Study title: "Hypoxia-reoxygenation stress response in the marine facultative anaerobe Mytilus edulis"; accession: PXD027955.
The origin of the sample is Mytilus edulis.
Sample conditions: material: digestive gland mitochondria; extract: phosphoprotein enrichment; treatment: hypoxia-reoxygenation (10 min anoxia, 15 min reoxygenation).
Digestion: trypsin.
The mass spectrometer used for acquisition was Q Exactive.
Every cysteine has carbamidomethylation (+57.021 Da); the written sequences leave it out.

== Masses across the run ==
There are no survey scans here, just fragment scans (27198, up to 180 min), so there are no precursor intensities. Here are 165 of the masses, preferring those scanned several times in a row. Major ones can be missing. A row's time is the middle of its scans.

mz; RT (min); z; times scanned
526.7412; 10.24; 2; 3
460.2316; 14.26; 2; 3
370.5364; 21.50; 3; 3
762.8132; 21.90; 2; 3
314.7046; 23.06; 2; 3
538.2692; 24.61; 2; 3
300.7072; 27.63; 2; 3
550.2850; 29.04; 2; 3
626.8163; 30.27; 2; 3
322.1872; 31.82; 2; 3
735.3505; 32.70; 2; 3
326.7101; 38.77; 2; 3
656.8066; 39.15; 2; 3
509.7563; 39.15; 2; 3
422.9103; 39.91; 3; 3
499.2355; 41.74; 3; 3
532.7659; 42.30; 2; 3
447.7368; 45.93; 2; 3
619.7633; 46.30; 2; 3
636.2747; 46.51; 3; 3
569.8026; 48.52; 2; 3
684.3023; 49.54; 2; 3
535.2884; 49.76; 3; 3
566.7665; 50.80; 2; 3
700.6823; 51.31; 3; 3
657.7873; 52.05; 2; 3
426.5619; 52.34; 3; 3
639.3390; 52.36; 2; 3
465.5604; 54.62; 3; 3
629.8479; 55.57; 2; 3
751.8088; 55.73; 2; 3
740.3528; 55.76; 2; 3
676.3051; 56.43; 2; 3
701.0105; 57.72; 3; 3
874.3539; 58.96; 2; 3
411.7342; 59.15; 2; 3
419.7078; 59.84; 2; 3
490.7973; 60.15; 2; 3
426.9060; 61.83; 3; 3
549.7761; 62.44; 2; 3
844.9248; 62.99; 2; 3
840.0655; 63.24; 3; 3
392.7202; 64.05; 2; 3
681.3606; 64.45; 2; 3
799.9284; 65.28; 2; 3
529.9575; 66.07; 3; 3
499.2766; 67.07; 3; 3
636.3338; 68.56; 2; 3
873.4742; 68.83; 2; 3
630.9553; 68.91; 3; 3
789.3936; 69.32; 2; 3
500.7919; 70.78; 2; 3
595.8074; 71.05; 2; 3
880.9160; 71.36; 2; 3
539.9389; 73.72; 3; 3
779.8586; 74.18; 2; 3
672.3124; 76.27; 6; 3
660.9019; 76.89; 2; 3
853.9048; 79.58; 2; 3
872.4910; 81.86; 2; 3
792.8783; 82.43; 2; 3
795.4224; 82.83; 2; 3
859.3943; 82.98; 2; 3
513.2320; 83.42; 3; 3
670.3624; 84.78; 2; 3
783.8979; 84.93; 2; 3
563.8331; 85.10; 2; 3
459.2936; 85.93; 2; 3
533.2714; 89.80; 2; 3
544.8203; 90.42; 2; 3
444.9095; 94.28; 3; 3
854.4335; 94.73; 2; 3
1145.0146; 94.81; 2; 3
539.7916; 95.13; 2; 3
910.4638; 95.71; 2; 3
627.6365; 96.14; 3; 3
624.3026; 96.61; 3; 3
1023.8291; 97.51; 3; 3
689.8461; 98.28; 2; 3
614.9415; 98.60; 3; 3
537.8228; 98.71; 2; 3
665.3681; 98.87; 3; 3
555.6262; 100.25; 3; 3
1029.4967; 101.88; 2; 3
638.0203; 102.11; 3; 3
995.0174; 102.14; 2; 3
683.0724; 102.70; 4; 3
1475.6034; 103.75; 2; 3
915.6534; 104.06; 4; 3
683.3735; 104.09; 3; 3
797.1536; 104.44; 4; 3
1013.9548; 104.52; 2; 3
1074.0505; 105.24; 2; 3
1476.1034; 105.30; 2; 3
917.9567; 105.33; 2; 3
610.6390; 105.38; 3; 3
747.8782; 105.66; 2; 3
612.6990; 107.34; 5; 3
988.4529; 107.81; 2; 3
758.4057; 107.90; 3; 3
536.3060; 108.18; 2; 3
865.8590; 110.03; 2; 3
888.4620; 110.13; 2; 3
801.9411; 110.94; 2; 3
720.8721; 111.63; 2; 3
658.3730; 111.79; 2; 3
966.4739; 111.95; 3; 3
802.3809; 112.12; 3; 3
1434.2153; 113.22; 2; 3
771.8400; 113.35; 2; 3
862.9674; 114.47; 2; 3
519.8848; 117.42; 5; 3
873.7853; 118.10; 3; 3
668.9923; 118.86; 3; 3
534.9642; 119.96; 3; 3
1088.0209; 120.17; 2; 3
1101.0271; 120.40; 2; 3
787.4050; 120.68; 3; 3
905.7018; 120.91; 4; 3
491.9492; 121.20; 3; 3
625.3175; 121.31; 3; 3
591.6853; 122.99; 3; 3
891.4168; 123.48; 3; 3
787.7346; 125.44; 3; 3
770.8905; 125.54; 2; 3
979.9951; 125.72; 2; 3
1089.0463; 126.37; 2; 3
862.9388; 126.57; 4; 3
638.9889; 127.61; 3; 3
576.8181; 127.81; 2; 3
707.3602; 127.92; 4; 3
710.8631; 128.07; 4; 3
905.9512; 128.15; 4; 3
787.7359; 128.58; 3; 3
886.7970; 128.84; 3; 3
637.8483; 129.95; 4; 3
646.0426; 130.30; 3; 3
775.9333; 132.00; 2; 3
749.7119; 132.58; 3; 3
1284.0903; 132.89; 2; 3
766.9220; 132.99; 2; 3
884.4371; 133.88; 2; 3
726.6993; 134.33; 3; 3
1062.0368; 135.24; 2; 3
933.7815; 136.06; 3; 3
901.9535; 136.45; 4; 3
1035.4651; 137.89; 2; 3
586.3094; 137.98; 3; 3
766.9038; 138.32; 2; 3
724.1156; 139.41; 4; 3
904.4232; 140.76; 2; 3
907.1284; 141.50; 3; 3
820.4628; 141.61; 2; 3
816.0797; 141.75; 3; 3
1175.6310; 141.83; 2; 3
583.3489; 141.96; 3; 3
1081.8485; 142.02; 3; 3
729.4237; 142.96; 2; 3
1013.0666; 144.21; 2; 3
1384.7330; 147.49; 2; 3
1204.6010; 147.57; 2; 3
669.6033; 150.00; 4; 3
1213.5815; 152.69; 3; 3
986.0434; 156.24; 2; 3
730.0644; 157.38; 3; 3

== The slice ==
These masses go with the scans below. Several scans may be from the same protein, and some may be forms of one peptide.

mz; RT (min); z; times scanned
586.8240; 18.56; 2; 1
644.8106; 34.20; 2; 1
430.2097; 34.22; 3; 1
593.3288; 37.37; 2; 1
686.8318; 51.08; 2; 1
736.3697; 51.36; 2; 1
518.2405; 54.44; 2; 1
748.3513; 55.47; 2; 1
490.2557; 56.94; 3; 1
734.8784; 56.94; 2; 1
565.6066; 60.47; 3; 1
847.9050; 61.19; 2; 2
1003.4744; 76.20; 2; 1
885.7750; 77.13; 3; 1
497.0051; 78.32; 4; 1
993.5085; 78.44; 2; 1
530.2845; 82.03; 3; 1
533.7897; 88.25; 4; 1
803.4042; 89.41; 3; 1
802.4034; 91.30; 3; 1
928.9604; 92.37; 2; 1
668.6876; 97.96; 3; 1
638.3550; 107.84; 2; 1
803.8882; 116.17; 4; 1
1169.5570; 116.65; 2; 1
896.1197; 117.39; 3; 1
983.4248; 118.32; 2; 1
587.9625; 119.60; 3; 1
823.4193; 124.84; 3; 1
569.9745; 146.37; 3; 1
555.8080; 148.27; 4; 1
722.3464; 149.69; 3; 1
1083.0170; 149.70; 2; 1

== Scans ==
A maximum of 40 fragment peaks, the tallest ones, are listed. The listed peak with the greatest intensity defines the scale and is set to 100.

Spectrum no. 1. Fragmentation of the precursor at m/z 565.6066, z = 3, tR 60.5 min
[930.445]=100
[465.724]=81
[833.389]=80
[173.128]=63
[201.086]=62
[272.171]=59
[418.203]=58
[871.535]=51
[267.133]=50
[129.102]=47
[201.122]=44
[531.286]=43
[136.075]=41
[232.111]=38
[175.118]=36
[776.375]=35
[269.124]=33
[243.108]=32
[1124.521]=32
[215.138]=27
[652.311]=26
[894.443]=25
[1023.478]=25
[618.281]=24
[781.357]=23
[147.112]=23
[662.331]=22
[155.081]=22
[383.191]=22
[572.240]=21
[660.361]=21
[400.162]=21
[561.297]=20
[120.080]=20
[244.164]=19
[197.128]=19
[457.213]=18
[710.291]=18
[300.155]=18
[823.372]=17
Peak assignments: 175.118 is y1 +R, 272.171 is y2 +P, 652.311 is y5 +NHE, 781.357 is y6 +E, 894.443 is y7 +I, 1023.478 is y8 +E, 1124.521 is y9 +T, 243.108 is b2 +NQ, 618.281 is y10-NH3^2
Top hit: NQSLQTEIENHEPR
Conf.: confident, 99%
Source protein: Spectrin beta chain (MEDL_33066, A0A8S3SLQ4)

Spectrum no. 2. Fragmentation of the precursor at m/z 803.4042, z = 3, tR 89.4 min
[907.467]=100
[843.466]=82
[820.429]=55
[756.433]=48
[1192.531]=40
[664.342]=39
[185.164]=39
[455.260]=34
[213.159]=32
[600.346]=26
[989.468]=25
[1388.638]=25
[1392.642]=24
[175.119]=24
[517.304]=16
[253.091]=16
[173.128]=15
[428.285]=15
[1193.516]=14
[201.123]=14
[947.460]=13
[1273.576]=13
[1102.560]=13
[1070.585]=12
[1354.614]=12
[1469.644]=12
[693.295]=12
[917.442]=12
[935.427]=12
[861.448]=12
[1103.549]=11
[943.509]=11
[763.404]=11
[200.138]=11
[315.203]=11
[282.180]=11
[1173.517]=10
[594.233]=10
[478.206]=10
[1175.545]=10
Peak assignments: 175.119 is y1 +R, 517.304 is y4 +TLQ, 664.342 is y5 +M(+15.99), 763.404 is y6 +V, 820.429 is y7 +G, 907.467 is y8 +S, 315.203 is b3 +SKV, 428.285 is b4 +I, 989.468 is b9, 1102.560 is b10 +L, 1388.638 is b13 +GND, 600.346 is y5-CH4SO, 756.433 is y7-CH4SO, 843.466 is y8-CH4SO, 917.442 is y17-H2O^2
Top hit: SKVIESTDELGNDLSGVM(+15.99)TLQR
Conf.: confident, 99%
Source protein: Spectrin beta chain (MEDL_33066, A0A8S3SLQ4)

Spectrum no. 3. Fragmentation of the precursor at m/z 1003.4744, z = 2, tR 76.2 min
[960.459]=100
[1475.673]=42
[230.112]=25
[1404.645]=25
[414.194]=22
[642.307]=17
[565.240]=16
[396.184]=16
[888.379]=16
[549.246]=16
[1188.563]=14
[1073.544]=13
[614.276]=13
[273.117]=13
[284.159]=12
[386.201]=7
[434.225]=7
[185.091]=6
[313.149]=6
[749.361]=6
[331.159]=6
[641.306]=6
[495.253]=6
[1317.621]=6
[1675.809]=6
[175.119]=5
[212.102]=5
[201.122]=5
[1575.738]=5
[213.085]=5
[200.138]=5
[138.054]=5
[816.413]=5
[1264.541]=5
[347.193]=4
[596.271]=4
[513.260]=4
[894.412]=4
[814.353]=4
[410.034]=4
Peak assignments: 347.193 is y3 +AEK, 549.246 is y5 +SD, 749.361 is y7 +SL, 960.459 is y9 +PN, 1073.544 is y10 +I, 1188.563 is y11 +D, 1317.621 is y12 +E, 1404.645 is y13 +S, 1475.673 is y14 +A, 1675.809 is y16 +TV, 230.112 is b2 +TQ, 331.159 is b3 +T, 212.102 is b2-H2O, 213.085 is b2-NH3, 313.149 is b3-H2O, 414.194 is b4-H2O, 513.260 is b5-H2O, 201.122 is int TV, 614.276 is int PNSLSD
Top hit: TQTTVASEDIPNSLSDAEK
Conf.: fairly confident, 90%
Source protein: Spectrin beta chain (MEDL_33066, A0A8S3SLQ4)

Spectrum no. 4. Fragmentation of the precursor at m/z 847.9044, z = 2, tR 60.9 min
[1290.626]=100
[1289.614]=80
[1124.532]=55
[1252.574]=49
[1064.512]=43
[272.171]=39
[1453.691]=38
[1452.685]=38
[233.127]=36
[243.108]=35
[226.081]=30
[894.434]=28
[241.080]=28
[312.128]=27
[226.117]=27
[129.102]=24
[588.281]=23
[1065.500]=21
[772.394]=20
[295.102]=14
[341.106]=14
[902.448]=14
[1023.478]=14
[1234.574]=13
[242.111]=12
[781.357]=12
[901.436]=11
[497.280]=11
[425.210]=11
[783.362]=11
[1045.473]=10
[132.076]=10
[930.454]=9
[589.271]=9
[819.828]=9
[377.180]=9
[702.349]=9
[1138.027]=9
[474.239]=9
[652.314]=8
The same neutral mass as scan 1, at another charge and at about the same time. Shared peaks include scan 1's b2, y2, y5, y6, y7, y8 and y9.
Peak assignments: 272.171 is y2 +PR, 652.314 is y5 +NHE, 781.357 is y6 +E, 894.434 is y7 +I, 1023.478 is y8 +E, 1124.532 is y9 +T, 1252.574 is y10 +Q, 1452.685 is y12 +SL, 243.108 is b2 +NQ, 1234.574 is y10-H2O, 226.081 is b2-NH3, 312.128 is b3-H2O, 425.210 is b4-H2O, 783.362 is b7-H2O, 1453.691 is y12 13C
Top hit: NQSLQTEIENHEPR
Conf.: confident, 99%
Source protein: Spectrin beta chain (MEDL_33066, A0A8S3SLQ4)
Likely also present: SGPYPQYEAINGQNR/2 at m/z 847.40, with 242.111 is b3, 474.239 is y4, 588.281 is y5, 1064.512 is y9, 1289.614 is y11

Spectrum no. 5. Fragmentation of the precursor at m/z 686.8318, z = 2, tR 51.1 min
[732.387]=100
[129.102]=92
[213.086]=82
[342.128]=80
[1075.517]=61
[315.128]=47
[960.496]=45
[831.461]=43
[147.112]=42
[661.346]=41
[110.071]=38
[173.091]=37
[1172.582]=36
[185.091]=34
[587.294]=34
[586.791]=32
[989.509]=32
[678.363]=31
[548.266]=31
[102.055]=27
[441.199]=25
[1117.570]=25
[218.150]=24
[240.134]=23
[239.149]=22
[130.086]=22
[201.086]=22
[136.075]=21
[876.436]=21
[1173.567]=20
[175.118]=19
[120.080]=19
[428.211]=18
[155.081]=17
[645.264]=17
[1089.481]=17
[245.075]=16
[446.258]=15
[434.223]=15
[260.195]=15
Peak assignments: 147.112 is y1 +K, 218.150 is y2 +A, 434.223 is y4 +SE, 548.266 is y5 +N, 661.346 is y6 +L, 732.387 is y7 +A, 831.461 is y8 +V, 960.496 is y9 +E, 1075.517 is y10 +D, 1172.582 is y11 +P, 586.791 is y11^2, 201.086 is b2 +AE, 129.102 is y1-H2O, 130.086 is y1-NH3, 173.091 is a2, 185.091 is int PD-CO, 213.086 is int PD, 245.075 is int DE, 342.128 is int EPD, 441.199 is int PDEV, 102.055 is Imm-E, 587.294 is y11^2 13C
Top hit: AEPDEVALNSEAK
Conf.: confident, 99%
Source protein: Spectrin beta chain (MEDL_33066, A0A8S3SLQ4)

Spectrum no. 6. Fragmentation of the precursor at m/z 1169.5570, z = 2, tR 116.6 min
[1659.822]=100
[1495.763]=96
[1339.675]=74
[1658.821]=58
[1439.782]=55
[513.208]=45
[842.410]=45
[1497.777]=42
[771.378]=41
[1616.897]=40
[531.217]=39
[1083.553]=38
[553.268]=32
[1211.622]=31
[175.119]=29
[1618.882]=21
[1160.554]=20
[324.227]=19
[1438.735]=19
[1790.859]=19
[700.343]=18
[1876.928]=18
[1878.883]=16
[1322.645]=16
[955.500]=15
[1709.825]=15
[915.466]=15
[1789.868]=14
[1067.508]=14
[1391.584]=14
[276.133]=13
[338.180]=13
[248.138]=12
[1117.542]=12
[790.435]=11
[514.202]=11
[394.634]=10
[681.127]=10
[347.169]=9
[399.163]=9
Peak assignments: 175.119 is y1 +R, 338.180 is y2 +Y, 553.268 is y4 +NT, 700.343 is y5 +F, 771.378 is y6 +A, 842.410 is y7 +A, 955.500 is y8 +L, 1083.553 is y9 +Q, 1211.622 is y10 +Q, 1339.675 is y11 +Q, 1438.735 is y12 +V, 1495.763 is y13 +G, 1658.821 is y14 +Y, 1789.868 is y15 +M, 1876.928 is y16 +S, 276.133 is b2 +QF, 347.169 is b3 +A, 1322.645 is y11-NH3, 531.217 is b5-NH3, 248.138 is a2, 1160.554 is prec-NH3^2, 1659.822 is y14 13C, 1790.859 is y15 13C
Top hit: QFANSMYGVQQQLAAFNTYR at M+1
Conf.: confident, 98%
Source protein: Spectrin beta chain (MEDL_33066, A0A8S3SLQ4)

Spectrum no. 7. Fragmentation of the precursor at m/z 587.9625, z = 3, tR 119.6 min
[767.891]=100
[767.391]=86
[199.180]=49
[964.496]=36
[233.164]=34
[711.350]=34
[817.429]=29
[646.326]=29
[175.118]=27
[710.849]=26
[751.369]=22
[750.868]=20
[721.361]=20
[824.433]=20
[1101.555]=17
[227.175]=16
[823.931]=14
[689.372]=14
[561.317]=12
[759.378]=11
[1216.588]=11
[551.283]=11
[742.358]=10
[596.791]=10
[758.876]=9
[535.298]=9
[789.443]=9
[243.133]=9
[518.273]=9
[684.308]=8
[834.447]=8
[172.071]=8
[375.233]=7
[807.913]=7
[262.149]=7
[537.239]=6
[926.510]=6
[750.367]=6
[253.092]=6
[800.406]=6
Peak assignments: 175.118 is y1 +R, 262.149 is y2 +S, 375.233 is y3 +L, 561.317 is y4 +W, 689.372 is y5 +Q, 817.429 is y6 +Q, 964.496 is y7 +F, 1101.555 is y8 +H, 551.283 is y8^2, 1216.588 is y9 +D, 751.369 is y12^2 +GN(+0.98)L, 807.913 is y13^2 +L, 750.868 is b12^2, 800.406 is y6-NH3, 742.358 is b12-NH3^2, 233.164 is a2
Top hit: FLGN(+0.98)LDHFQQWLSR
Conf.: leaning, 80%
Other contenders: FLGNLDHFQQWLSR at M+1 (doubtful, 10%)
Either deamidation, or the instrument picked a heavier isotope.
Source protein: Spectrin beta chain (MEDL_33066, A0A8S3SLQ4)

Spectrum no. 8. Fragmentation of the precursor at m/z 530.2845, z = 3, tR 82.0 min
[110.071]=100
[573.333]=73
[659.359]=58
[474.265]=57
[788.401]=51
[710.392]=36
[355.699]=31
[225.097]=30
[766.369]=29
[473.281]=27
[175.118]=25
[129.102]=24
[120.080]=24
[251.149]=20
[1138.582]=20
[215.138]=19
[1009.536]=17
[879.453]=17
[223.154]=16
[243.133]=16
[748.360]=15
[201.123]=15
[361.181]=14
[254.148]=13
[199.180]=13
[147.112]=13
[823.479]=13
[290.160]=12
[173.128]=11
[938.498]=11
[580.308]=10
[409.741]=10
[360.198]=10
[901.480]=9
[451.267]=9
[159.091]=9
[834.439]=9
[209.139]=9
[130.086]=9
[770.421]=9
Peak assignments: 175.118 is y1 +R, 361.181 is y3 +GE, 474.265 is y4 +L, 573.333 is y5 +V, 710.392 is y6 +H, 355.699 is y6^2, 823.479 is y7 +I, 938.498 is y8 +D, 1009.536 is y9 +A, 1138.582 is y10 +E, 225.097 is b2 +HS, 451.267 is b4 +LI, 580.308 is b5 +E, 766.369 is b7 +AD, 879.453 is b8 +I, 748.360 is b7-H2O, 173.128 is int SL-CO, 201.123 is int SL, 215.138 is int IE-CO, 223.154 is int IH-CO, 243.133 is int IE, 251.149 is int IH, 110.071 is Imm-H
Top hit: HSLIEADIHVLGER
Conf.: confident, 99%
Source protein: Spectrin beta chain (MEDL_33066, A0A8S3SLQ4)

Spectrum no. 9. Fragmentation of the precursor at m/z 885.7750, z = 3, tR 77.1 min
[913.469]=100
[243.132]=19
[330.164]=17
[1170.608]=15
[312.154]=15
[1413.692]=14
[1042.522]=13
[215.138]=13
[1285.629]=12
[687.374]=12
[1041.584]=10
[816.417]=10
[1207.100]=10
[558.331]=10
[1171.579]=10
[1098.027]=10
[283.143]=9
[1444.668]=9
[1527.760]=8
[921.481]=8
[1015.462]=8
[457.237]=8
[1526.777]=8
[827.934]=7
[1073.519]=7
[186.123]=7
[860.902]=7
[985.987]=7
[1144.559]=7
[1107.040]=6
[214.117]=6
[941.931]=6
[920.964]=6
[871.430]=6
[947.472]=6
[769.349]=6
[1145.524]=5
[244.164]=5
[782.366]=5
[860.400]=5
Peak assignments: 558.331 is y5, 687.374 is y6 +E, 816.417 is y7 +E, 913.469 is y8 +P, 457.237 is y8^2, 1170.608 is y10 +EK, 1285.629 is y11 +D, 1413.692 is y12 +Q, 1526.777 is y13 +L, 827.934 is y14^2 +K, 920.964 is y16^2 +AD, 1042.522 is y18^2 +NE, 1107.040 is y19^2 +Q(+0.98), 1207.100 is y21^2 +SL, 243.132 is b2 +LE, 330.164 is b3 +S, 1098.027 is y19-H2O^2, 312.154 is b3-H2O, 215.138 is a2
Top hit: LESLQ(+0.98)NEADKLQDEKPEEAQAIR
Conf.: leaning, 65%
Other contenders: LESLQNEADKLQDEKPEEAQAIR at M+1 (doubtful, 20%); LESLQN(+0.98)EADKLQDEKPEEAQAIR (doubtful, 15%)
Source protein: Spectrin beta chain (MEDL_33066, A0A8S3SLQ4)

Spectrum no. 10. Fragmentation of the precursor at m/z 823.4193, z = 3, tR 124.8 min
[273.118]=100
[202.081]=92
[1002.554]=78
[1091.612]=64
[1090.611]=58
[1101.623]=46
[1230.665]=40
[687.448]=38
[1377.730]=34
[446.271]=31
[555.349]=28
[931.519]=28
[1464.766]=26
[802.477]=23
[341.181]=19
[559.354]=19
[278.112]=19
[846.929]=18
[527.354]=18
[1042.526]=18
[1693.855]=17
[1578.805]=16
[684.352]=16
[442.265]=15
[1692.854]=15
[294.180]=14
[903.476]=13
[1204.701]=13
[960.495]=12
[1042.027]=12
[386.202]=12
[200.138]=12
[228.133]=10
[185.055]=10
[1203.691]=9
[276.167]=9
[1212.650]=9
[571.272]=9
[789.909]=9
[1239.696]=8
Peak assignments: 276.167 is y2 +TR, 446.271 is y4 +GL, 559.354 is y5 +L, 687.448 is y6 +K, 802.477 is y7 +D, 931.519 is y8 +E, 1002.554 is y9 +A, 1101.623 is y10 +V, 1230.665 is y11 +E, 1377.730 is y12 +F, 1464.766 is y13 +S, 1578.805 is y14 +N, 789.909 is y14^2, 1692.854 is y15 +N, 846.929 is y15^2, 903.476 is y16^2 +L, 960.495 is y17^2 +N, 1042.027 is y18^2 +Y, 202.081 is b2 +SN, 273.118 is b3 +A, 386.202 is b4 +L, 1212.650 is y11-H2O, 185.055 is b2-NH3, 200.138 is int NL-CO, 228.133 is int NL, 278.112 is int YN, 1042.526 is y18^2 13C, 1693.855 is y15 13C
Top hit: SNALYNLNNSFEVAEDKLGLTR
Conf.: confident, 99%
Source protein: Spectrin beta chain (MEDL_33066, A0A8S3SLQ4)

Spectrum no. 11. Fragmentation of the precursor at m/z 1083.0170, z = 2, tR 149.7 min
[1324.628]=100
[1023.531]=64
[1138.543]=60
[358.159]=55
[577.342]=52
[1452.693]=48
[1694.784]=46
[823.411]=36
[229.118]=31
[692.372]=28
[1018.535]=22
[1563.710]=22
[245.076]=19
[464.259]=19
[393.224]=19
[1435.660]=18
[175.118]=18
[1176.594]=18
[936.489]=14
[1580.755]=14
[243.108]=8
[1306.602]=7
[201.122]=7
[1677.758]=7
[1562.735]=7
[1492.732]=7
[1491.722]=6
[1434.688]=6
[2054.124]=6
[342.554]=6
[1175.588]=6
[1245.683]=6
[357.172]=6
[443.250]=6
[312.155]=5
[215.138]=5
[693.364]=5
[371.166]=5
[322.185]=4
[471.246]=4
Peak assignments: 175.118 is y1 +R, 322.185 is y2 +F, 393.224 is y3 +A, 464.259 is y4 +A, 577.342 is y5 +L, 692.372 is y6 +D, 823.411 is y7 +M, 936.489 is y8 +L, 1023.531 is y9 +S, 1138.543 is y10 +D, 1324.628 is y11 +W, 1452.693 is y12 +Q, 1580.755 is y13 +Q, 1694.784 is y14 +N, 229.118 is b2 +ID, 358.159 is b3 +E, 471.246 is b4 +I, 1306.602 is y11-H2O, 1434.688 is y12-H2O, 1435.660 is y12-NH3, 1562.735 is y13-H2O, 1563.710 is y13-NH3, 1677.758 is y14-NH3, 201.122 is a2, 443.250 is a4, 243.108 is int NQ, 245.076 is int DE, 371.166 is int NQQ
Top hit: IDEINQQWDSLMDLAAFR
Conf.: confident, 99%
Source protein: Spectrin beta chain (MEDL_33066, A0A8S3SLQ4)

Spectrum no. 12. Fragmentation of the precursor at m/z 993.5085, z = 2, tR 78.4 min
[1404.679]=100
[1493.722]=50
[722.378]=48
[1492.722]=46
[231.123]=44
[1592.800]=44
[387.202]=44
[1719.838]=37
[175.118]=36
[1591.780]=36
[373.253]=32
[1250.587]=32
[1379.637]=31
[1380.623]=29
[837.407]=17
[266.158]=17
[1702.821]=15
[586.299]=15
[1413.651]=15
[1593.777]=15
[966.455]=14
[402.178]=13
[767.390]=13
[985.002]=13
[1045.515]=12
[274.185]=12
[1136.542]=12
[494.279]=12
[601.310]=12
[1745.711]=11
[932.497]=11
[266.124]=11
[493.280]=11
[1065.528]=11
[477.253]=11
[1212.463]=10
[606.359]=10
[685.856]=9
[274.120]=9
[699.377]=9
Peak assignments: 175.118 is y1 +R, 274.185 is y2 +V, 373.253 is y3 +V, 722.378 is y6 +YAD, 837.407 is y7 +D, 966.455 is y8 +E, 1065.528 is y9 +V, 1136.542 is y10 +A, 1250.587 is y11 +N, 1379.637 is y12 +E, 1492.722 is y13 +L, 1591.780 is y14 +V, 1719.838 is y15 +Q, 266.158 is b2 +KH, 493.280 is b4 +QV, 606.359 is b5 +L, 1702.821 is y15-NH3, 266.124 is int HQ, 1493.722 is y13 13C
Top hit: KHQVLENAVEDYADVVR at M+1
Conf.: confident, 99%
Source protein: Spectrin beta chain (MEDL_33066, A0A8S3SLQ4)

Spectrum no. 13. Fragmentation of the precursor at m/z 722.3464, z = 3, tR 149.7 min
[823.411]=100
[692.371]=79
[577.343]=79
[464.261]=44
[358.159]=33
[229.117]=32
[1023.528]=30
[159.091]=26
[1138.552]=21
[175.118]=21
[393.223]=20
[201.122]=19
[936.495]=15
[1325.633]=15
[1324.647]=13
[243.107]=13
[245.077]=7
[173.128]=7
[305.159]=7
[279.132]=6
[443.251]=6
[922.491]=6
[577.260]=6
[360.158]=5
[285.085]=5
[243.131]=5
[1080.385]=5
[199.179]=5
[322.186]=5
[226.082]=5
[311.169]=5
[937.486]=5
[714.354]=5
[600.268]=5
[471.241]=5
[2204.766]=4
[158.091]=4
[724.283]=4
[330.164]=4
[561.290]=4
The same neutral mass as scan 11, in a different charge state and at about the same time. The peaks in common include scan 11's y3, y4, y5, y6, y7, y8, y9 and y10.
Peak assignments: 175.118 is y1 +R, 322.186 is y2 +F, 393.223 is y3 +A, 464.261 is y4 +A, 577.343 is y5 +L, 692.371 is y6 +D, 823.411 is y7 +M, 936.495 is y8 +L, 1023.528 is y9 +S, 1138.552 is y10 +D, 229.117 is b2 +ID, 358.159 is b3 +E, 471.241 is b4 +I, 158.091 is y1-NH3, 305.159 is y2-NH3, 201.122 is a2, 330.164 is a3, 443.251 is a4, 243.107 is int NQ, 243.131 is int EI, 245.077 is int DE, 360.158 is int LMD, 159.091 is Imm-W
Top hit: IDEINQQWDSLMDLAAFR
Conf.: confident, 99%
Source protein: Spectrin beta chain (MEDL_33066, A0A8S3SLQ4)

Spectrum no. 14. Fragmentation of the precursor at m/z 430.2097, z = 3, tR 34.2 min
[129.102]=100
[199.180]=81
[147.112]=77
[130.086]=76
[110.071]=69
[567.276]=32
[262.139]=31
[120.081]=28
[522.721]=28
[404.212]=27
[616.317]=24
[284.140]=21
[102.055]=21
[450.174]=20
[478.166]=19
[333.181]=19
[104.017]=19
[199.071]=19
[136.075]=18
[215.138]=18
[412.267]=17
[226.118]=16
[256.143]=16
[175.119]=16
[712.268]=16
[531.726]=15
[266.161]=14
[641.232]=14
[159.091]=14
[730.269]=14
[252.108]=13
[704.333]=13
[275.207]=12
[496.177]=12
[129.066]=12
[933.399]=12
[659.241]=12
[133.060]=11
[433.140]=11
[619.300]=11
Peak assignments: 147.112 is y1 +K, 262.139 is y2 +D, 404.212 is y4 +AA, 567.276 is y5 +Y, 284.140 is y5^2, 704.333 is y6 +H, 933.399 is y8 +DN, 531.726 is y9^2 +E, 129.102 is y1-H2O, 130.086 is y1-NH3, 522.721 is y9-H2O^2, 199.180 is a2, 252.108 is int NH, 496.177 is int EDNH, 102.055 is Imm-E, 110.071 is Imm-H, 136.075 is Imm-Y
Top hit: LIEDNHYAADK
Conf.: confident, 99%
Source protein: Spectrin beta chain (MEDL_33066, A0A8S3SLQ4)

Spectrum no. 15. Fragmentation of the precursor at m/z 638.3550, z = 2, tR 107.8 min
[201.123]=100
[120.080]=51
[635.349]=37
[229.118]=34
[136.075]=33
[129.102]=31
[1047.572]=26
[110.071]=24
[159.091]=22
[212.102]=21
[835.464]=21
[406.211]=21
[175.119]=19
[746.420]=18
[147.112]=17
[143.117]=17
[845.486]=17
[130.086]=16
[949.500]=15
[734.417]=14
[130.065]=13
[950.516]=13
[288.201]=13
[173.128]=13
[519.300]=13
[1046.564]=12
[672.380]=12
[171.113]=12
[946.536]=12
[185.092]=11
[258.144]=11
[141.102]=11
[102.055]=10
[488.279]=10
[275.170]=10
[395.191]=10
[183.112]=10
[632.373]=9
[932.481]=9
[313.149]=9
Peak assignments: 147.112 is y1 +K, 275.170 is y2 +Q, 406.211 is y3 +M, 519.300 is y4 +L, 632.373 is y5 +L, 746.420 is y6 +N, 845.486 is y7 +V, 946.536 is y8 +T, 229.118 is b2 +DL, 129.102 is y1-H2O, 130.086 is y1-NH3, 258.144 is y2-NH3, 201.123 is a2
Top hit: DLTTVNLLMQK
Conf.: confident, 99%
Source protein: Spectrin beta chain (MEDL_33066, A0A8S3SLQ4)

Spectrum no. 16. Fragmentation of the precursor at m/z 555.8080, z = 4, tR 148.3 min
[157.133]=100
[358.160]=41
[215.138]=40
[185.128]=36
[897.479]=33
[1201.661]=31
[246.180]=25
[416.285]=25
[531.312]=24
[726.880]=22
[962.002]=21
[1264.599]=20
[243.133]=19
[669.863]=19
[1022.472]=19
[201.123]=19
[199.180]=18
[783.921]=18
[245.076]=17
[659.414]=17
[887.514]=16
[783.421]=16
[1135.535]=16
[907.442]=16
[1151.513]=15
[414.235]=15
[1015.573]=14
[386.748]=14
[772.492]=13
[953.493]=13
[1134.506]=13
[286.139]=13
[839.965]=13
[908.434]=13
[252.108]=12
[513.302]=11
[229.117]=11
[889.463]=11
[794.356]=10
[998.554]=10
Peak assignments: 246.180 is y2 +VK, 416.285 is y4 +AV, 531.312 is y5 +D, 659.414 is y6 +K, 772.492 is y7 +L, 386.748 is y7^2, 887.514 is y8 +D, 1015.573 is y9 +Q, 1201.661 is y10 +W, 669.863 is y11^2 +H, 726.880 is y12^2 +N, 783.421 is y13^2 +L, 839.965 is y14^2 +L, 897.479 is y15^2 +D, 962.002 is y16^2 +E, 185.128 is b2 +AL, 513.302 is y5-H2O, 998.554 is y9-NH3, 953.493 is y16-NH3^2, 157.133 is a2, 201.123 is int DL-CO, 215.138 is int IE-CO, 229.117 is int DL, 243.133 is int IE, 245.076 is int ED, 252.108 is int NH, 286.139 is int DAV, 358.160 is int IED, 414.235 is int KDAV, 783.921 is y13^2 13C
Top hit: ALIEDLLNHWQDLKDAVVK
Conf.: confident, 99%
Source protein: Spectrin beta chain (MEDL_33066, A0A8S3SLQ4)

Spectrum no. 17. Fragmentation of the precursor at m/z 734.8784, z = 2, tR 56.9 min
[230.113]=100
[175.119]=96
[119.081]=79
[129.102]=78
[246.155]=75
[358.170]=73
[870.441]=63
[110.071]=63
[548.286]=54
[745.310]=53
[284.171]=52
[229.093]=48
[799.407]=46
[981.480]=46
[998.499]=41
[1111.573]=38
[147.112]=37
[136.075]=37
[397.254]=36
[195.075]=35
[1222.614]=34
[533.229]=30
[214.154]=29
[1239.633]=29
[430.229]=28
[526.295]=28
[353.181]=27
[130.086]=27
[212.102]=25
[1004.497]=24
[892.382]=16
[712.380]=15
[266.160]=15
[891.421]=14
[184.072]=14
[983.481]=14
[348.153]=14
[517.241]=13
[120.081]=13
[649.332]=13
Peak assignments: 147.112 is y1 +K, 284.171 is y2 +H, 397.254 is y3 +L, 526.295 is y4 +E, 712.380 is y5 +W, 799.407 is y6 +S, 870.441 is y7 +A, 998.499 is y8 +Q, 1111.573 is y9 +L, 1239.633 is y10 +Q, 230.113 is b2 +TQ, 358.170 is b3 +Q, 129.102 is y1-H2O, 130.086 is y1-NH3, 266.160 is y2-H2O, 981.480 is y8-NH3, 1222.614 is y10-NH3, 212.102 is b2-H2O, 110.071 is Imm-H
Top hit: TQQLQASWELHK
Conf.: confident, 99%
Source protein: Spectrin beta chain (MEDL_33066, A0A8S3SLQ4)

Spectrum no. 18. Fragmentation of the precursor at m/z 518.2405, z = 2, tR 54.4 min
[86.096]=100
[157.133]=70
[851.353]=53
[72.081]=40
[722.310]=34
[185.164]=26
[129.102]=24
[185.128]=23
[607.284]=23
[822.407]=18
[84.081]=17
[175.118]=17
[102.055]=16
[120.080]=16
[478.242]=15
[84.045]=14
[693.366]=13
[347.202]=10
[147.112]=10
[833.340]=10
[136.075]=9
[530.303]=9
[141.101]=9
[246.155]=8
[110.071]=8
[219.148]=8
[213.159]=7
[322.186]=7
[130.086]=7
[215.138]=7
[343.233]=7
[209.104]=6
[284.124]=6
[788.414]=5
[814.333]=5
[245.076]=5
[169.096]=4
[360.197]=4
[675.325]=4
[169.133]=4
Peak assignments: 175.118 is y1 +R, 246.155 is y2 +A, 347.202 is y3 +T, 478.242 is y4 +M, 607.284 is y5 +E, 722.310 is y6 +D, 851.353 is y7 +E, 185.128 is b2 +AL, 833.340 is y7-H2O, 157.133 is a2, 245.076 is int ED, 84.045 is Imm-E-H2O, 86.096 is Imm-L/I, 102.055 is Imm-E
Top hit: ALEDEMTAR
Conf.: confident, 99%
Source protein: Spectrin beta chain (MEDL_33066, A0A8S3SLQ4)

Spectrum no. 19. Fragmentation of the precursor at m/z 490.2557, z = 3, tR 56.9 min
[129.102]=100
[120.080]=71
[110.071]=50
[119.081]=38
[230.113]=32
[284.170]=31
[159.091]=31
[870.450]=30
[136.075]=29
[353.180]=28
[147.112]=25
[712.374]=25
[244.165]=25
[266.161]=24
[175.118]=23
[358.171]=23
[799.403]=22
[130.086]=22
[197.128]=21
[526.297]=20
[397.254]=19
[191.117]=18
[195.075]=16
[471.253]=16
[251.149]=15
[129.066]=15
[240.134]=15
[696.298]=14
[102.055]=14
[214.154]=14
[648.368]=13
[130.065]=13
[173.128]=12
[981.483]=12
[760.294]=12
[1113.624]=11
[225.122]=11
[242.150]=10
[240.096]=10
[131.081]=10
Same neutral mass as scan 17, in a different charge state and at about the same time. Recurring here: that scan's b3, y1, y2, y3, y4, y5, y6 and y7.
Peak assignments: 147.112 is y1 +K, 284.170 is y2 +H, 397.254 is y3 +L, 526.297 is y4 +E, 712.374 is y5 +W, 799.403 is y6 +S, 870.450 is y7 +A, 230.113 is b2 +TQ, 358.171 is b3 +Q, 471.253 is b4 +L, 129.102 is y1-H2O, 130.086 is y1-NH3, 266.161 is y2-H2O, 981.483 is y8-NH3, 102.055 is Imm-E, 110.071 is Imm-H, 159.091 is Imm-W
Top hit: TQQLQASWELHK
Conf.: confident, 99%
Source protein: Spectrin beta chain (MEDL_33066, A0A8S3SLQ4)

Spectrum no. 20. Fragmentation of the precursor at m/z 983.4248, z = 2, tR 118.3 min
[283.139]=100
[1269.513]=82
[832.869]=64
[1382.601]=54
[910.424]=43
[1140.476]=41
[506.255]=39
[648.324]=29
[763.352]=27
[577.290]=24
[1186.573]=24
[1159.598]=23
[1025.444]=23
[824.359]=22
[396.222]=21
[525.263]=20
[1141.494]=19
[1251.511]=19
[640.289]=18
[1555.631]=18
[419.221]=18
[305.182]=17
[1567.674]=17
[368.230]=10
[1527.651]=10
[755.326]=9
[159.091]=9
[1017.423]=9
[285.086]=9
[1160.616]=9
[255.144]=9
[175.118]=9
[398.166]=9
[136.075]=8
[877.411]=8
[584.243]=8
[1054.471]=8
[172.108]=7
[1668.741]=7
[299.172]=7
Peak assignments: 305.182 is y3 +SAK, 419.221 is y4 +N, 506.255 is y5 +S, 577.290 is y6 +A, 648.324 is y7 +A, 763.352 is y8 +D, 910.424 is y9 +F, 1025.444 is y10 +D, 1140.476 is y11 +D, 1269.513 is y12 +E, 1382.601 is y13 +I, 1567.674 is y15 +GQ, 832.869 is y16^2 +P, 584.243 is b5, 1251.511 is y12-H2O, 824.359 is y16-NH3^2, 283.139 is int PGQ, 299.172 is int GQI, 396.222 is int PGQI, 398.166 is int DPGQ, 525.263 is int PGQIE, 640.289 is int PGQIED, 159.091 is Imm-W
Top hit: WDPGQIEDDFDAASNSAK
Conf.: confident, 99%
Source protein: Spectrin beta chain (MEDL_33066, A0A8S3SLQ4)

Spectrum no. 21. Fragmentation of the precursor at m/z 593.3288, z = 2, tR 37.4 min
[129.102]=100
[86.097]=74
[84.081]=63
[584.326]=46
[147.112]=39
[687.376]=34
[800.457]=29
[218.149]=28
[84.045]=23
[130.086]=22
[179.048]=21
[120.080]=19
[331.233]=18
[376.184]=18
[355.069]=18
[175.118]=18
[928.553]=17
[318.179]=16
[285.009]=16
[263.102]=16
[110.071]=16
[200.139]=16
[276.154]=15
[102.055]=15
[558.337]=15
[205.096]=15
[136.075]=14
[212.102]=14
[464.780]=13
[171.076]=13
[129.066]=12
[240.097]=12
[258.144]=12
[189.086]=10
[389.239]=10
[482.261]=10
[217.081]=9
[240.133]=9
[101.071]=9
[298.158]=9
Peak assignments: 175.118 is y1 +R, 558.337 is y5, 687.376 is y6 +E, 800.457 is y7 +L, 928.553 is y8 +K, 464.780 is y8^2, 240.097 is b2-H2O, 482.261 is b4-NH3, 101.071 is a1, 584.326 is prec-H2O^2, 84.045 is Imm-E-H2O, 84.081 is Imm-K-NH3, 86.097 is Imm-L/I, 102.055 is Imm-E
Top hit: QEKLEQLAAR
Conf.: fairly confident, 90%
Source protein: Spectrin beta chain (MEDL_33066, A0A8S3SLQ4)

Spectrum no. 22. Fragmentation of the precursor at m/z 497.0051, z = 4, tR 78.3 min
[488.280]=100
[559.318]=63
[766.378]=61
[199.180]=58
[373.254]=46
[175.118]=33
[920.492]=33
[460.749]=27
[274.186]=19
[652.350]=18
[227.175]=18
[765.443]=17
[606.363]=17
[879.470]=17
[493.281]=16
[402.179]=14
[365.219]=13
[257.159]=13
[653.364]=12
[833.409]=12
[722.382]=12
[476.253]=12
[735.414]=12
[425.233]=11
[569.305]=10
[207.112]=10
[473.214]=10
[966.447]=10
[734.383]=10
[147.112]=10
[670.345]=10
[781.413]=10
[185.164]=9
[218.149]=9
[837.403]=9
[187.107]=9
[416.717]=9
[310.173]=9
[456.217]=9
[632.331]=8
Peak assignments: 175.118 is y1 +R, 274.186 is y2 +V, 373.254 is y3 +V, 488.280 is y4 +D, 559.318 is y5 +A, 722.382 is y6 +Y, 837.403 is y7 +D, 966.447 is y8 +E, 493.281 is b4, 606.363 is b5 +L, 735.414 is b6 +E, 425.233 is b7^2 +N, 920.492 is b8 +A, 460.749 is b8^2, 257.159 is y2-NH3, 476.253 is b4-NH3, 416.717 is b7-NH3^2
Top hit: KHQVLENAVEDYADVVR
Conf.: confident, 99%
Source protein: Spectrin beta chain (MEDL_33066, A0A8S3SLQ4)

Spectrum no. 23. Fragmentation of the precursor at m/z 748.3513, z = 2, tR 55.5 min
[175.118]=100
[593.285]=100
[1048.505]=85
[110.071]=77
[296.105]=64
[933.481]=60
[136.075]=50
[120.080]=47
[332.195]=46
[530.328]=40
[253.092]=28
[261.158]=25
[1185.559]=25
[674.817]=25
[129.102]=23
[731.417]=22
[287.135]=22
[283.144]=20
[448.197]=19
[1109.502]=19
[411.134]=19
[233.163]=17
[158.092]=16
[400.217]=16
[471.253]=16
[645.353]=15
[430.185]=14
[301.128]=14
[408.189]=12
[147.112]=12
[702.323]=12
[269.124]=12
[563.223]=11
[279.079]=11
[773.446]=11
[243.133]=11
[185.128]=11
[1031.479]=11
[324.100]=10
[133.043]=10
Peak assignments: 175.118 is y1 +R, 530.328 is y4 +LLE, 645.353 is y5 +D, 773.446 is y6 +K, 933.481 is y7 +C, 1048.505 is y8 +D, 1185.559 is y9 +H, 593.285 is y9^2, 674.817 is y10^2 +Y, 448.197 is b3 +FYH, 563.223 is b4 +D, 158.092 is y1-NH3, 287.135 is y2-NH3, 400.217 is y3-NH3, 1031.479 is y8-NH3, 430.185 is b3-H2O, 283.144 is a2, 243.133 is int LE, 253.092 is int HD, 301.128 is int YH, 110.071 is Imm-H, 120.080 is Imm-F, 133.043 is Imm-C(cam), 136.075 is Imm-Y
Top hit: FYHDCKDLLER
Conf.: confident, 99%
Source protein: Spectrin beta chain (MEDL_33066, A0A8S3SLQ4)

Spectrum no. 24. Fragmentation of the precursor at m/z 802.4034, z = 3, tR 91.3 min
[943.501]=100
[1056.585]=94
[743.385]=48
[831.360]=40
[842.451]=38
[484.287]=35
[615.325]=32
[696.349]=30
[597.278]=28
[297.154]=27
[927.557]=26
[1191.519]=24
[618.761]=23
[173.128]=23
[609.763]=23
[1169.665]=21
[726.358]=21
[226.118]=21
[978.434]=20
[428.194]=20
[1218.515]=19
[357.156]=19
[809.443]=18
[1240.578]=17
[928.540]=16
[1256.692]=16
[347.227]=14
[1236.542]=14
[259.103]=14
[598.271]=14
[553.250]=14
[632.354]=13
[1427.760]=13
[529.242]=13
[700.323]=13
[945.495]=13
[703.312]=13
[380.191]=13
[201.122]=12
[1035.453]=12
Peak assignments: 347.227 is y3 +VTK, 484.287 is y4 +H, 615.325 is y5 +M, 743.385 is y6 +Q, 842.451 is y7 +V, 943.501 is y8 +T, 1056.585 is y9 +L, 1169.665 is y10 +L, 1256.692 is y11 +S, 1427.760 is y13 +GN, 357.156 is b3 +MPQ, 428.194 is b4 +A, 529.242 is b5 +T, 703.312 is b7 +SS, 831.360 is b8 +Q, 978.434 is b9 +F, 1035.453 is b10 +G, 726.358 is y6-NH3, 1218.515 is b12-H2O, 173.128 is int SL-CO, 201.122 is int SL, 226.118 is int PQ, 259.103 is int GNS, 297.154 is int PQA
Top hit: MPQATSSQFGNSLLTVQMHVTK
Conf.: fairly confident, 95%
Source protein: Spectrin beta chain (MEDL_33066, A0A8S3SLQ4)

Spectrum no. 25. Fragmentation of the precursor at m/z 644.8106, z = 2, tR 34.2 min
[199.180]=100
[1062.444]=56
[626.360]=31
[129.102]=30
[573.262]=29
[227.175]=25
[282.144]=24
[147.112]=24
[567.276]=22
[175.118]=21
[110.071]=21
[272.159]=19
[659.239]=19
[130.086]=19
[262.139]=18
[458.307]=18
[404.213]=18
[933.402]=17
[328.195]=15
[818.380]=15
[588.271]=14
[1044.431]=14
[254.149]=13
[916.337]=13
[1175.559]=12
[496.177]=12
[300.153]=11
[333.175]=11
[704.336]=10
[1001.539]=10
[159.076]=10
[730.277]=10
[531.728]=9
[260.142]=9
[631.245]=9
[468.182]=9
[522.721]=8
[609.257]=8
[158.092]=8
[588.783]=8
The same neutral mass as scan 14, at another charge and at about the same time. Shared peaks include that scan's y1, y2, y4, y5, y6, y8 and y9^2.
Peak assignments: 147.112 is y1 +K, 262.139 is y2 +D, 333.175 is y3 +A, 404.213 is y4 +A, 567.276 is y5 +Y, 704.336 is y6 +H, 818.380 is y7 +N, 933.402 is y8 +D, 1062.444 is y9 +E, 531.728 is y9^2, 588.271 is y10^2 +I, 227.175 is b2 +LI, 129.102 is y1-H2O, 130.086 is y1-NH3, 1044.431 is y9-H2O, 522.721 is y9-H2O^2, 199.180 is a2, 496.177 is int EDNH, 110.071 is Imm-H
Top hit: LIEDNHYAADK
Conf.: confident, 99%
Source protein: Spectrin beta chain (MEDL_33066, A0A8S3SLQ4)

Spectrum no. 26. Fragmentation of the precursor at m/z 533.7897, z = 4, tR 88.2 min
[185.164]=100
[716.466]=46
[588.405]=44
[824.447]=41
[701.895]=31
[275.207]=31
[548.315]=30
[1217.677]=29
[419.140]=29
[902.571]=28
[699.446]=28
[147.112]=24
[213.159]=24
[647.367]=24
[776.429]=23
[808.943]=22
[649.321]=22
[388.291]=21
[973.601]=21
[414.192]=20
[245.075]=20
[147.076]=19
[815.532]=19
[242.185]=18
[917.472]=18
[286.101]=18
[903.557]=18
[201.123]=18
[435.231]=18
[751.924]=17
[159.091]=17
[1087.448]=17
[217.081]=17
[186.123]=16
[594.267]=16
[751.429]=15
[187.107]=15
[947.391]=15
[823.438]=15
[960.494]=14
Peak assignments: 147.112 is y1 +K, 275.207 is y2 +K, 388.291 is y3 +L, 588.405 is y5 +SL, 716.466 is y6 +Q, 815.532 is y7 +V, 902.571 is y8 +S, 973.601 is y9 +A, 1217.677 is y11 +DE, 701.895 is y13^2 +GK, 751.429 is y14^2 +V, 808.943 is y15^2 +D, 960.494 is y18^2 +SSE, 213.159 is b2 +LV, 185.164 is a2, 186.123 is int GK, 187.107 is int VS, 201.123 is int SL, 217.081 is int SE, 242.185 is int LK, 245.075 is int ED, 419.140 is int SSED, 751.924 is y14^2 13C
Top hit: LVSSEDVGKDEASVQSLLKK
Conf.: confident, 99%
Source protein: Spectrin beta chain (MEDL_33066, A0A8S3SLQ4)

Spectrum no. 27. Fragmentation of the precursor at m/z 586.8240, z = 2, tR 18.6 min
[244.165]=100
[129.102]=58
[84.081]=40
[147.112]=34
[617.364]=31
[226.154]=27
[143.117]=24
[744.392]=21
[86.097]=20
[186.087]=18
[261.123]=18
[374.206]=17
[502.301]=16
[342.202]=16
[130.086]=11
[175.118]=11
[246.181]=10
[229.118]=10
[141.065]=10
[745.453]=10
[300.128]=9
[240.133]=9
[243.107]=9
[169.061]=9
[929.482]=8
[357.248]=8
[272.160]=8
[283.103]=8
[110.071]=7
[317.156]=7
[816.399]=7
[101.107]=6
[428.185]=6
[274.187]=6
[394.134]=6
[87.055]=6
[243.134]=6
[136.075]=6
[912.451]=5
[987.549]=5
Peak assignments: 147.112 is y1 +K, 244.165 is y2 +P, 357.248 is y3 +L, 617.364 is y5 +PY, 745.453 is y6 +K, 186.087 is b2 +AN, 300.128 is b3 +N, 428.185 is b4 +Q, 816.399 is b7 +KPY, 929.482 is b8 +L, 129.102 is y1-H2O, 130.086 is y1-NH3, 226.154 is y2-H2O, 502.301 is y4-H2O, 169.061 is b2-NH3, 283.103 is b3-NH3, 912.451 is b8-NH3, 243.107 is int NQ, 261.123 is int PY, 374.206 is int PYL, 84.081 is Imm-K-NH3, 86.097 is Imm-L/I, 87.055 is Imm-N, 101.107 is Imm-K, 136.075 is Imm-Y
Top hit: ANNQKPYLPK
Conf.: confident, 99%
Source protein: Spectrin beta chain (MEDL_33066, A0A8S3SLQ4)

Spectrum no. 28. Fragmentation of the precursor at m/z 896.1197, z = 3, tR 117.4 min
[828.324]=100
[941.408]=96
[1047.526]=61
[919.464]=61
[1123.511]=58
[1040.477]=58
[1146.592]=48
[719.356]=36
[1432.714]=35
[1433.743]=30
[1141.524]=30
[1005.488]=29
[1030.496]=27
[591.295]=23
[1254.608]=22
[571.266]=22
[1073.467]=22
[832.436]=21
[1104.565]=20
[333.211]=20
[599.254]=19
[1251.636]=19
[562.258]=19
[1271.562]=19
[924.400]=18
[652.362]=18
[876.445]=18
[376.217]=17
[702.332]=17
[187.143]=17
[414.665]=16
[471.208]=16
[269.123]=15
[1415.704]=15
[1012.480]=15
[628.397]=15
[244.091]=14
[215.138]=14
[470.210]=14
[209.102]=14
Peak assignments: 333.211 is y3 +SVK, 591.295 is y5 +EE, 719.356 is y6 +Q, 832.436 is y7 +I, 919.464 is y8 +S, 1047.526 is y9 +Q, 1146.592 is y10 +V, 1432.714 is y13 +GTQ, 209.102 is b2 +HA, 470.210 is b4 +NF, 599.254 is b5 +E, 828.324 is b7 +ND, 414.665 is b7^2, 941.408 is b8 +L, 471.208 is b8^2, 1040.477 is b9 +V, 1141.524 is b10 +T, 571.266 is b10^2, 1254.608 is b11 +L, 702.332 is y6-NH3, 1030.496 is y9-NH3, 1415.704 is y13-NH3, 1123.511 is b10-H2O, 562.258 is b10-H2O^2, 1012.480 is a9, 187.143 is int TL-CO, 215.138 is int TL, 244.091 is int EN
Top hit: HANFENDLVTLGTQVQSIQEESVK
Conf.: fairly confident, 90%
Source protein: Spectrin beta chain (MEDL_33066, A0A8S3SLQ4)

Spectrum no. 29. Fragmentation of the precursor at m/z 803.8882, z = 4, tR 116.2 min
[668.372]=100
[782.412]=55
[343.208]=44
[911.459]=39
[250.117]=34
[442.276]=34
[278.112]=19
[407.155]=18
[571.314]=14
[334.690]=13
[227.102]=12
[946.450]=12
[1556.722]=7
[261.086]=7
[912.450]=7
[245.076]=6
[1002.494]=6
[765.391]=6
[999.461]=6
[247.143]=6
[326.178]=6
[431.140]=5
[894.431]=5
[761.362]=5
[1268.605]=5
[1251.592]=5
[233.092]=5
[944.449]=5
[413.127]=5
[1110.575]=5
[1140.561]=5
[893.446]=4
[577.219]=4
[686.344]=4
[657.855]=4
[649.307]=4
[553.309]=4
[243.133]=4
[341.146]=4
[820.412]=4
Peak assignments: 343.208 is y3 +PAR, 442.276 is y4 +V, 571.314 is y5 +E, 668.372 is y6 +P, 334.690 is y6^2, 782.412 is y7 +N, 911.459 is y8 +E, 1268.605 is y11 +EDL, 278.112 is b2 +NY, 407.155 is b3 +E, 1556.722 is b14, 326.178 is y3-NH3, 553.309 is y5-H2O, 765.391 is y7-NH3, 893.446 is y8-H2O, 894.431 is y8-NH3, 1251.592 is y11-NH3, 261.086 is b2-NH3, 577.219 is b5-H2O, 1002.494 is b9-H2O, 250.117 is a2, 227.102 is int PE, 243.133 is int LE, 245.076 is int ED, 341.146 is int ENP, 431.140 is int GEED
Top hit: NYESTIQALHEQAASLGEEDLENPEVPAR at M+2
Conf.: fairly confident, 90%
Source protein: Spectrin beta chain (MEDL_33066, A0A8S3SLQ4)

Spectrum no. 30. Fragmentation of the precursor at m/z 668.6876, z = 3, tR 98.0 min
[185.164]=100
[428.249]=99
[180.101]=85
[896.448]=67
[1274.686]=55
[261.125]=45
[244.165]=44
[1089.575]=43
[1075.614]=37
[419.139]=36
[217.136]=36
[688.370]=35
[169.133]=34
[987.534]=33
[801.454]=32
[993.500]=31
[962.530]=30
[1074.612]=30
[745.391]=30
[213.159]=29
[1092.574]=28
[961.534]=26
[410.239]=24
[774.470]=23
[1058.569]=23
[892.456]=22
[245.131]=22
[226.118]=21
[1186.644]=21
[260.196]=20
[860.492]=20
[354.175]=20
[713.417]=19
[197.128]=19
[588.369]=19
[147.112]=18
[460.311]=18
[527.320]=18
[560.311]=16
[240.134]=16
Against scan 26, this peptide measures about 128.09 Da lighter. Shared peaks include scan 26's b2 and y1. Shifted by that mass: scan 26's y3 to 260.196 (y2 here), y5 to 460.311 (y4 here), y6 to 588.369 (y5 here), y8 to 774.470 (y7 here), y11 to 1089.575 (y10 here).
Peak assignments: 147.112 is y1 +K, 260.196 is y2 +L, 460.311 is y4 +SL, 588.369 is y5 +Q, 774.470 is y7 +SV, 1089.575 is y10 +DEA, 1274.686 is y12 +GK, 896.448 is y17^2, 213.159 is b2 +LV, 185.164 is a2, 419.139 is int SSED
Top hit: LVSSEDVGKDEASVQSLLK
Conf.: fairly confident, 90%
Source protein: Spectrin beta chain (MEDL_33066, A0A8S3SLQ4)
Likely also present: IM(+15.99)LTFSVVPSPK/2 at m/z 667.87, with 244.165 is y2, 261.125 is b2, 428.249 is y4, 527.320 is y5, 713.417 is y7, 961.534 is y9, 1074.612 is y10

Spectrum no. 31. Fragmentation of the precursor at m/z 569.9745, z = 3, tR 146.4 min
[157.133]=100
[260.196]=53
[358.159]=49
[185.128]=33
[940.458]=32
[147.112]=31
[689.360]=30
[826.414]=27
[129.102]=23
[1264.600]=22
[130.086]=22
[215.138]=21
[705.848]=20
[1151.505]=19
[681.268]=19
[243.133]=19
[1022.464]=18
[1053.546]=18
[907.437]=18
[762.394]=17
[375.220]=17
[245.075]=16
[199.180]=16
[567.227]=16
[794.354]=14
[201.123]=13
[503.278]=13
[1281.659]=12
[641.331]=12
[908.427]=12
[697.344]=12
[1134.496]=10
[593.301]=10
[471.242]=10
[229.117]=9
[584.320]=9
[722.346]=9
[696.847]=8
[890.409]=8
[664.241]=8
Relative to scan 16, the neutral mass is about 512.30 Da lighter. The peaks in common include that scan's b2. Shifted by that mass: scan 16's y6 to 147.112 (y1 here), y7 to 260.196 (y2 here), y8 to 375.220 (y3 here), y9 to 503.278 (y4 here), y10 to 689.360 (y5 here).
Peak assignments: 147.112 is y1 +K, 260.196 is y2 +L, 375.220 is y3 +D, 503.278 is y4 +Q, 689.360 is y5 +W, 826.414 is y6 +H, 940.458 is y7 +N, 1053.546 is y8 +L, 1281.659 is y10 +DL, 641.331 is y10^2, 705.848 is y11^2 +E, 762.394 is y12^2 +I, 185.128 is b2 +AL, 129.102 is y1-H2O, 130.086 is y1-NH3, 696.847 is y11-H2O^2, 697.344 is y11-NH3^2, 157.133 is a2, 201.123 is int DL-CO, 215.138 is int IE-CO, 229.117 is int DL, 243.133 is int IE, 245.075 is int ED, 358.159 is int IED, 471.242 is int LIED, 567.227 is int HWQD
Top hit: ALIEDLLNHWQDLK
Conf.: confident, 99%
Source protein: Spectrin beta chain (MEDL_33066, A0A8S3SLQ4)

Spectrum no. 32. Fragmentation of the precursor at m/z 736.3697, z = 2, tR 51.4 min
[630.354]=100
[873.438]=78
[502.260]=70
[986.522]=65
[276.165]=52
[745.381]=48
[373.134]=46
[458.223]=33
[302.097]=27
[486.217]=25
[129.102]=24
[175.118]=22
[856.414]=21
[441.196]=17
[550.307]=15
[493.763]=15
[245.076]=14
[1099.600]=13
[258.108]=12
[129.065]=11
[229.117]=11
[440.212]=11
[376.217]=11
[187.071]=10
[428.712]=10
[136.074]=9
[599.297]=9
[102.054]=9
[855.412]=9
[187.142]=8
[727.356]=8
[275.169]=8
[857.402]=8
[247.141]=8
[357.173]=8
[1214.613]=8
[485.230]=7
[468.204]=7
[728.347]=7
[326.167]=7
Peak assignments: 175.118 is y1 +R, 276.165 is y2 +T, 502.260 is y4 +PE, 630.354 is y5 +K, 745.381 is y6 +D, 873.438 is y7 +Q, 986.522 is y8 +L, 493.763 is y8^2, 1099.600 is y9 +L, 550.307 is y9^2, 129.065 is b2 +AG, 258.108 is b3 +E, 373.134 is b4 +D, 486.217 is b5 +L, 599.297 is b6 +L, 727.356 is b7 +Q, 485.230 is y4-NH3, 728.347 is y6-NH3, 856.414 is y7-NH3, 428.712 is y7-NH3^2, 468.204 is b5-H2O, 458.223 is a5, 187.071 is int GE, 229.117 is int DL, 245.076 is int ED, 302.097 is int GED, 357.173 is int LQD, 102.054 is Imm-E
Top hit: AGEDLLQDKPETR
Conf.: confident, 99%
Source protein: Spectrin beta chain (MEDL_33066, A0A8S3SLQ4)

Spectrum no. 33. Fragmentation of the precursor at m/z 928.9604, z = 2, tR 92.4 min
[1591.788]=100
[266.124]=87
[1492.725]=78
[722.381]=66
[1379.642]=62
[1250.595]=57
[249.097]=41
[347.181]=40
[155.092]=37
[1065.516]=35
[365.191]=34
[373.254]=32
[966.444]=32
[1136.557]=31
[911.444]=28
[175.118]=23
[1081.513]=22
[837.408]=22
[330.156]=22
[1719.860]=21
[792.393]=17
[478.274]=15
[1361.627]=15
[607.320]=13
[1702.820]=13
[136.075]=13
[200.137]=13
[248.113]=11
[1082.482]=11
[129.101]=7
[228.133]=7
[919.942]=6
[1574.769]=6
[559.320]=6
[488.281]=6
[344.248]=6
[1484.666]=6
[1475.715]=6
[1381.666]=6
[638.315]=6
Compared with scan 22, the neutral mass is about 128.09 Da lighter. Recurring here: that scan's y1, y3, y4, y5, y6, y7 and y8. Moved by the same mass: scan 22's b4 to 365.191 (b3 here), b5 to 478.274 (b4 here), b6 to 607.320 (b5 here), b8 to 792.393 (b7 here).
Peak assignments: 175.118 is y1 +R, 373.254 is y3 +VV, 488.281 is y4 +D, 559.320 is y5 +A, 722.381 is y6 +Y, 837.408 is y7 +D, 966.444 is y8 +E, 1065.516 is y9 +V, 1136.557 is y10 +A, 1250.595 is y11 +N, 1379.642 is y12 +E, 1492.725 is y13 +L, 1591.788 is y14 +V, 1719.860 is y15 +Q, 266.124 is b2 +HQ, 365.191 is b3 +V, 478.274 is b4 +L, 607.320 is b5 +E, 792.393 is b7 +NA, 1484.666 is b13, 1361.627 is y12-H2O, 1574.769 is y14-NH3, 1702.820 is y15-NH3, 248.113 is b2-H2O, 249.097 is b2-NH3, 347.181 is b3-H2O, 919.942 is prec-H2O^2, 200.137 is int QV-CO, 228.133 is int QV, 136.075 is Imm-Y
Top hit: HQVLENAVEDYADVVR
Conf.: confident, 99%
Source protein: Spectrin beta chain (MEDL_33066, A0A8S3SLQ4)

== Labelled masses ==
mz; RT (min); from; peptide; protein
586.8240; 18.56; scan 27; ANNQKPYLPK; Spectrin beta chain (A0A8S3SLQ4)
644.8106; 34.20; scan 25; LIEDNHYAADK; Spectrin beta chain (A0A8S3SLQ4)
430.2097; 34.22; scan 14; LIEDNHYAADK; Spectrin beta chain (A0A8S3SLQ4)
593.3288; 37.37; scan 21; QEKLEQLAAR; Spectrin beta chain (A0A8S3SLQ4)
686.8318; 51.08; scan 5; AEPDEVALNSEAK; Spectrin beta chain (A0A8S3SLQ4)
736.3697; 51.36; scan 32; AGEDLLQDKPETR; Spectrin beta chain (A0A8S3SLQ4)
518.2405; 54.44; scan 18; ALEDEMTAR; Spectrin beta chain (A0A8S3SLQ4)
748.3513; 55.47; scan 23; FYHDCKDLLER; Spectrin beta chain (A0A8S3SLQ4)
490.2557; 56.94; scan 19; TQQLQASWELHK; Spectrin beta chain (A0A8S3SLQ4)
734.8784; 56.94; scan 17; TQQLQASWELHK; Spectrin beta chain (A0A8S3SLQ4)
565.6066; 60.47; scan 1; NQSLQTEIENHEPR; Spectrin beta chain (A0A8S3SLQ4)
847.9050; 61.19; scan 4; NQSLQTEIENHEPR; Spectrin beta chain (A0A8S3SLQ4)
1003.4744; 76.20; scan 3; TQTTVASEDIPNSLSDAEK; Spectrin beta chain (A0A8S3SLQ4)
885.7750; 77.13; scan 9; LESLQ(+0.98)NEADKLQDEKPEEAQAIR (modification uncertain); Spectrin beta chain (A0A8S3SLQ4)
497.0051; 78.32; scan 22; KHQVLENAVEDYADVVR; Spectrin beta chain (A0A8S3SLQ4)
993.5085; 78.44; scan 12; KHQVLENAVEDYADVVR at M+1; Spectrin beta chain (A0A8S3SLQ4)
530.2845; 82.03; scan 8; HSLIEADIHVLGER; Spectrin beta chain (A0A8S3SLQ4)
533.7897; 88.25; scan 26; LVSSEDVGKDEASVQSLLKK; Spectrin beta chain (A0A8S3SLQ4)
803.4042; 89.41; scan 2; SKVIESTDELGNDLSGVM(+15.99)TLQR; Spectrin beta chain (A0A8S3SLQ4)
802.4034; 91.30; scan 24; MPQATSSQFGNSLLTVQMHVTK; Spectrin beta chain (A0A8S3SLQ4)
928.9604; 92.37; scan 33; HQVLENAVEDYADVVR; Spectrin beta chain (A0A8S3SLQ4)
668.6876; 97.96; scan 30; LVSSEDVGKDEASVQSLLK; Spectrin beta chain (A0A8S3SLQ4)
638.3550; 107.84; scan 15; DLTTVNLLMQK; Spectrin beta chain (A0A8S3SLQ4)
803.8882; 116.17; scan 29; NYESTIQALHEQAASLGEEDLENPEVPAR at M+2; Spectrin beta chain (A0A8S3SLQ4)
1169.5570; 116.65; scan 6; QFANSMYGVQQQLAAFNTYR at M+1; Spectrin beta chain (A0A8S3SLQ4)
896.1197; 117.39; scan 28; HANFENDLVTLGTQVQSIQEESVK; Spectrin beta chain (A0A8S3SLQ4)
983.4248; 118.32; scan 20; WDPGQIEDDFDAASNSAK; Spectrin beta chain (A0A8S3SLQ4)
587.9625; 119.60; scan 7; FLGN(+0.98)LDHFQQWLSR (uncertain); Spectrin beta chain (A0A8S3SLQ4)
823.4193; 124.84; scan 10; SNALYNLNNSFEVAEDKLGLTR; Spectrin beta chain (A0A8S3SLQ4)
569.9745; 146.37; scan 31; ALIEDLLNHWQDLK; Spectrin beta chain (A0A8S3SLQ4)
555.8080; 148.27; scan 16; ALIEDLLNHWQDLKDAVVK; Spectrin beta chain (A0A8S3SLQ4)
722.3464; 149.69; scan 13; IDEINQQWDSLMDLAAFR; Spectrin beta chain (A0A8S3SLQ4)
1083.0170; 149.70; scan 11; IDEINQQWDSLMDLAAFR; Spectrin beta chain (A0A8S3SLQ4)

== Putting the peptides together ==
- Scans 1, 2, 3, 4, 5, 6, 7, 8, 9, 10, 11, 12, 13, 14, 15, 16, 17, 18, 19, 20, 21, 22, 23, 24, 25, 26, 27, 28, 29, 30, 31, 32 and 33: 28 peptides of Spectrin beta chain (MEDL_33066, A0A8S3SLQ4). These scans cover residues 15-32, 176-197, 277-296, 323-332, 365-374, 518-531, 634-642, 671-688, 718-737, 747-775, 885-906, 922-944, 977-1009, 1145-1155, 1246-1258, 1321-1331, 1416-1451, 1475-1493, 1543-1559, 1708-1730, 1756-1779 and 2066-2078 of its 2323 residues.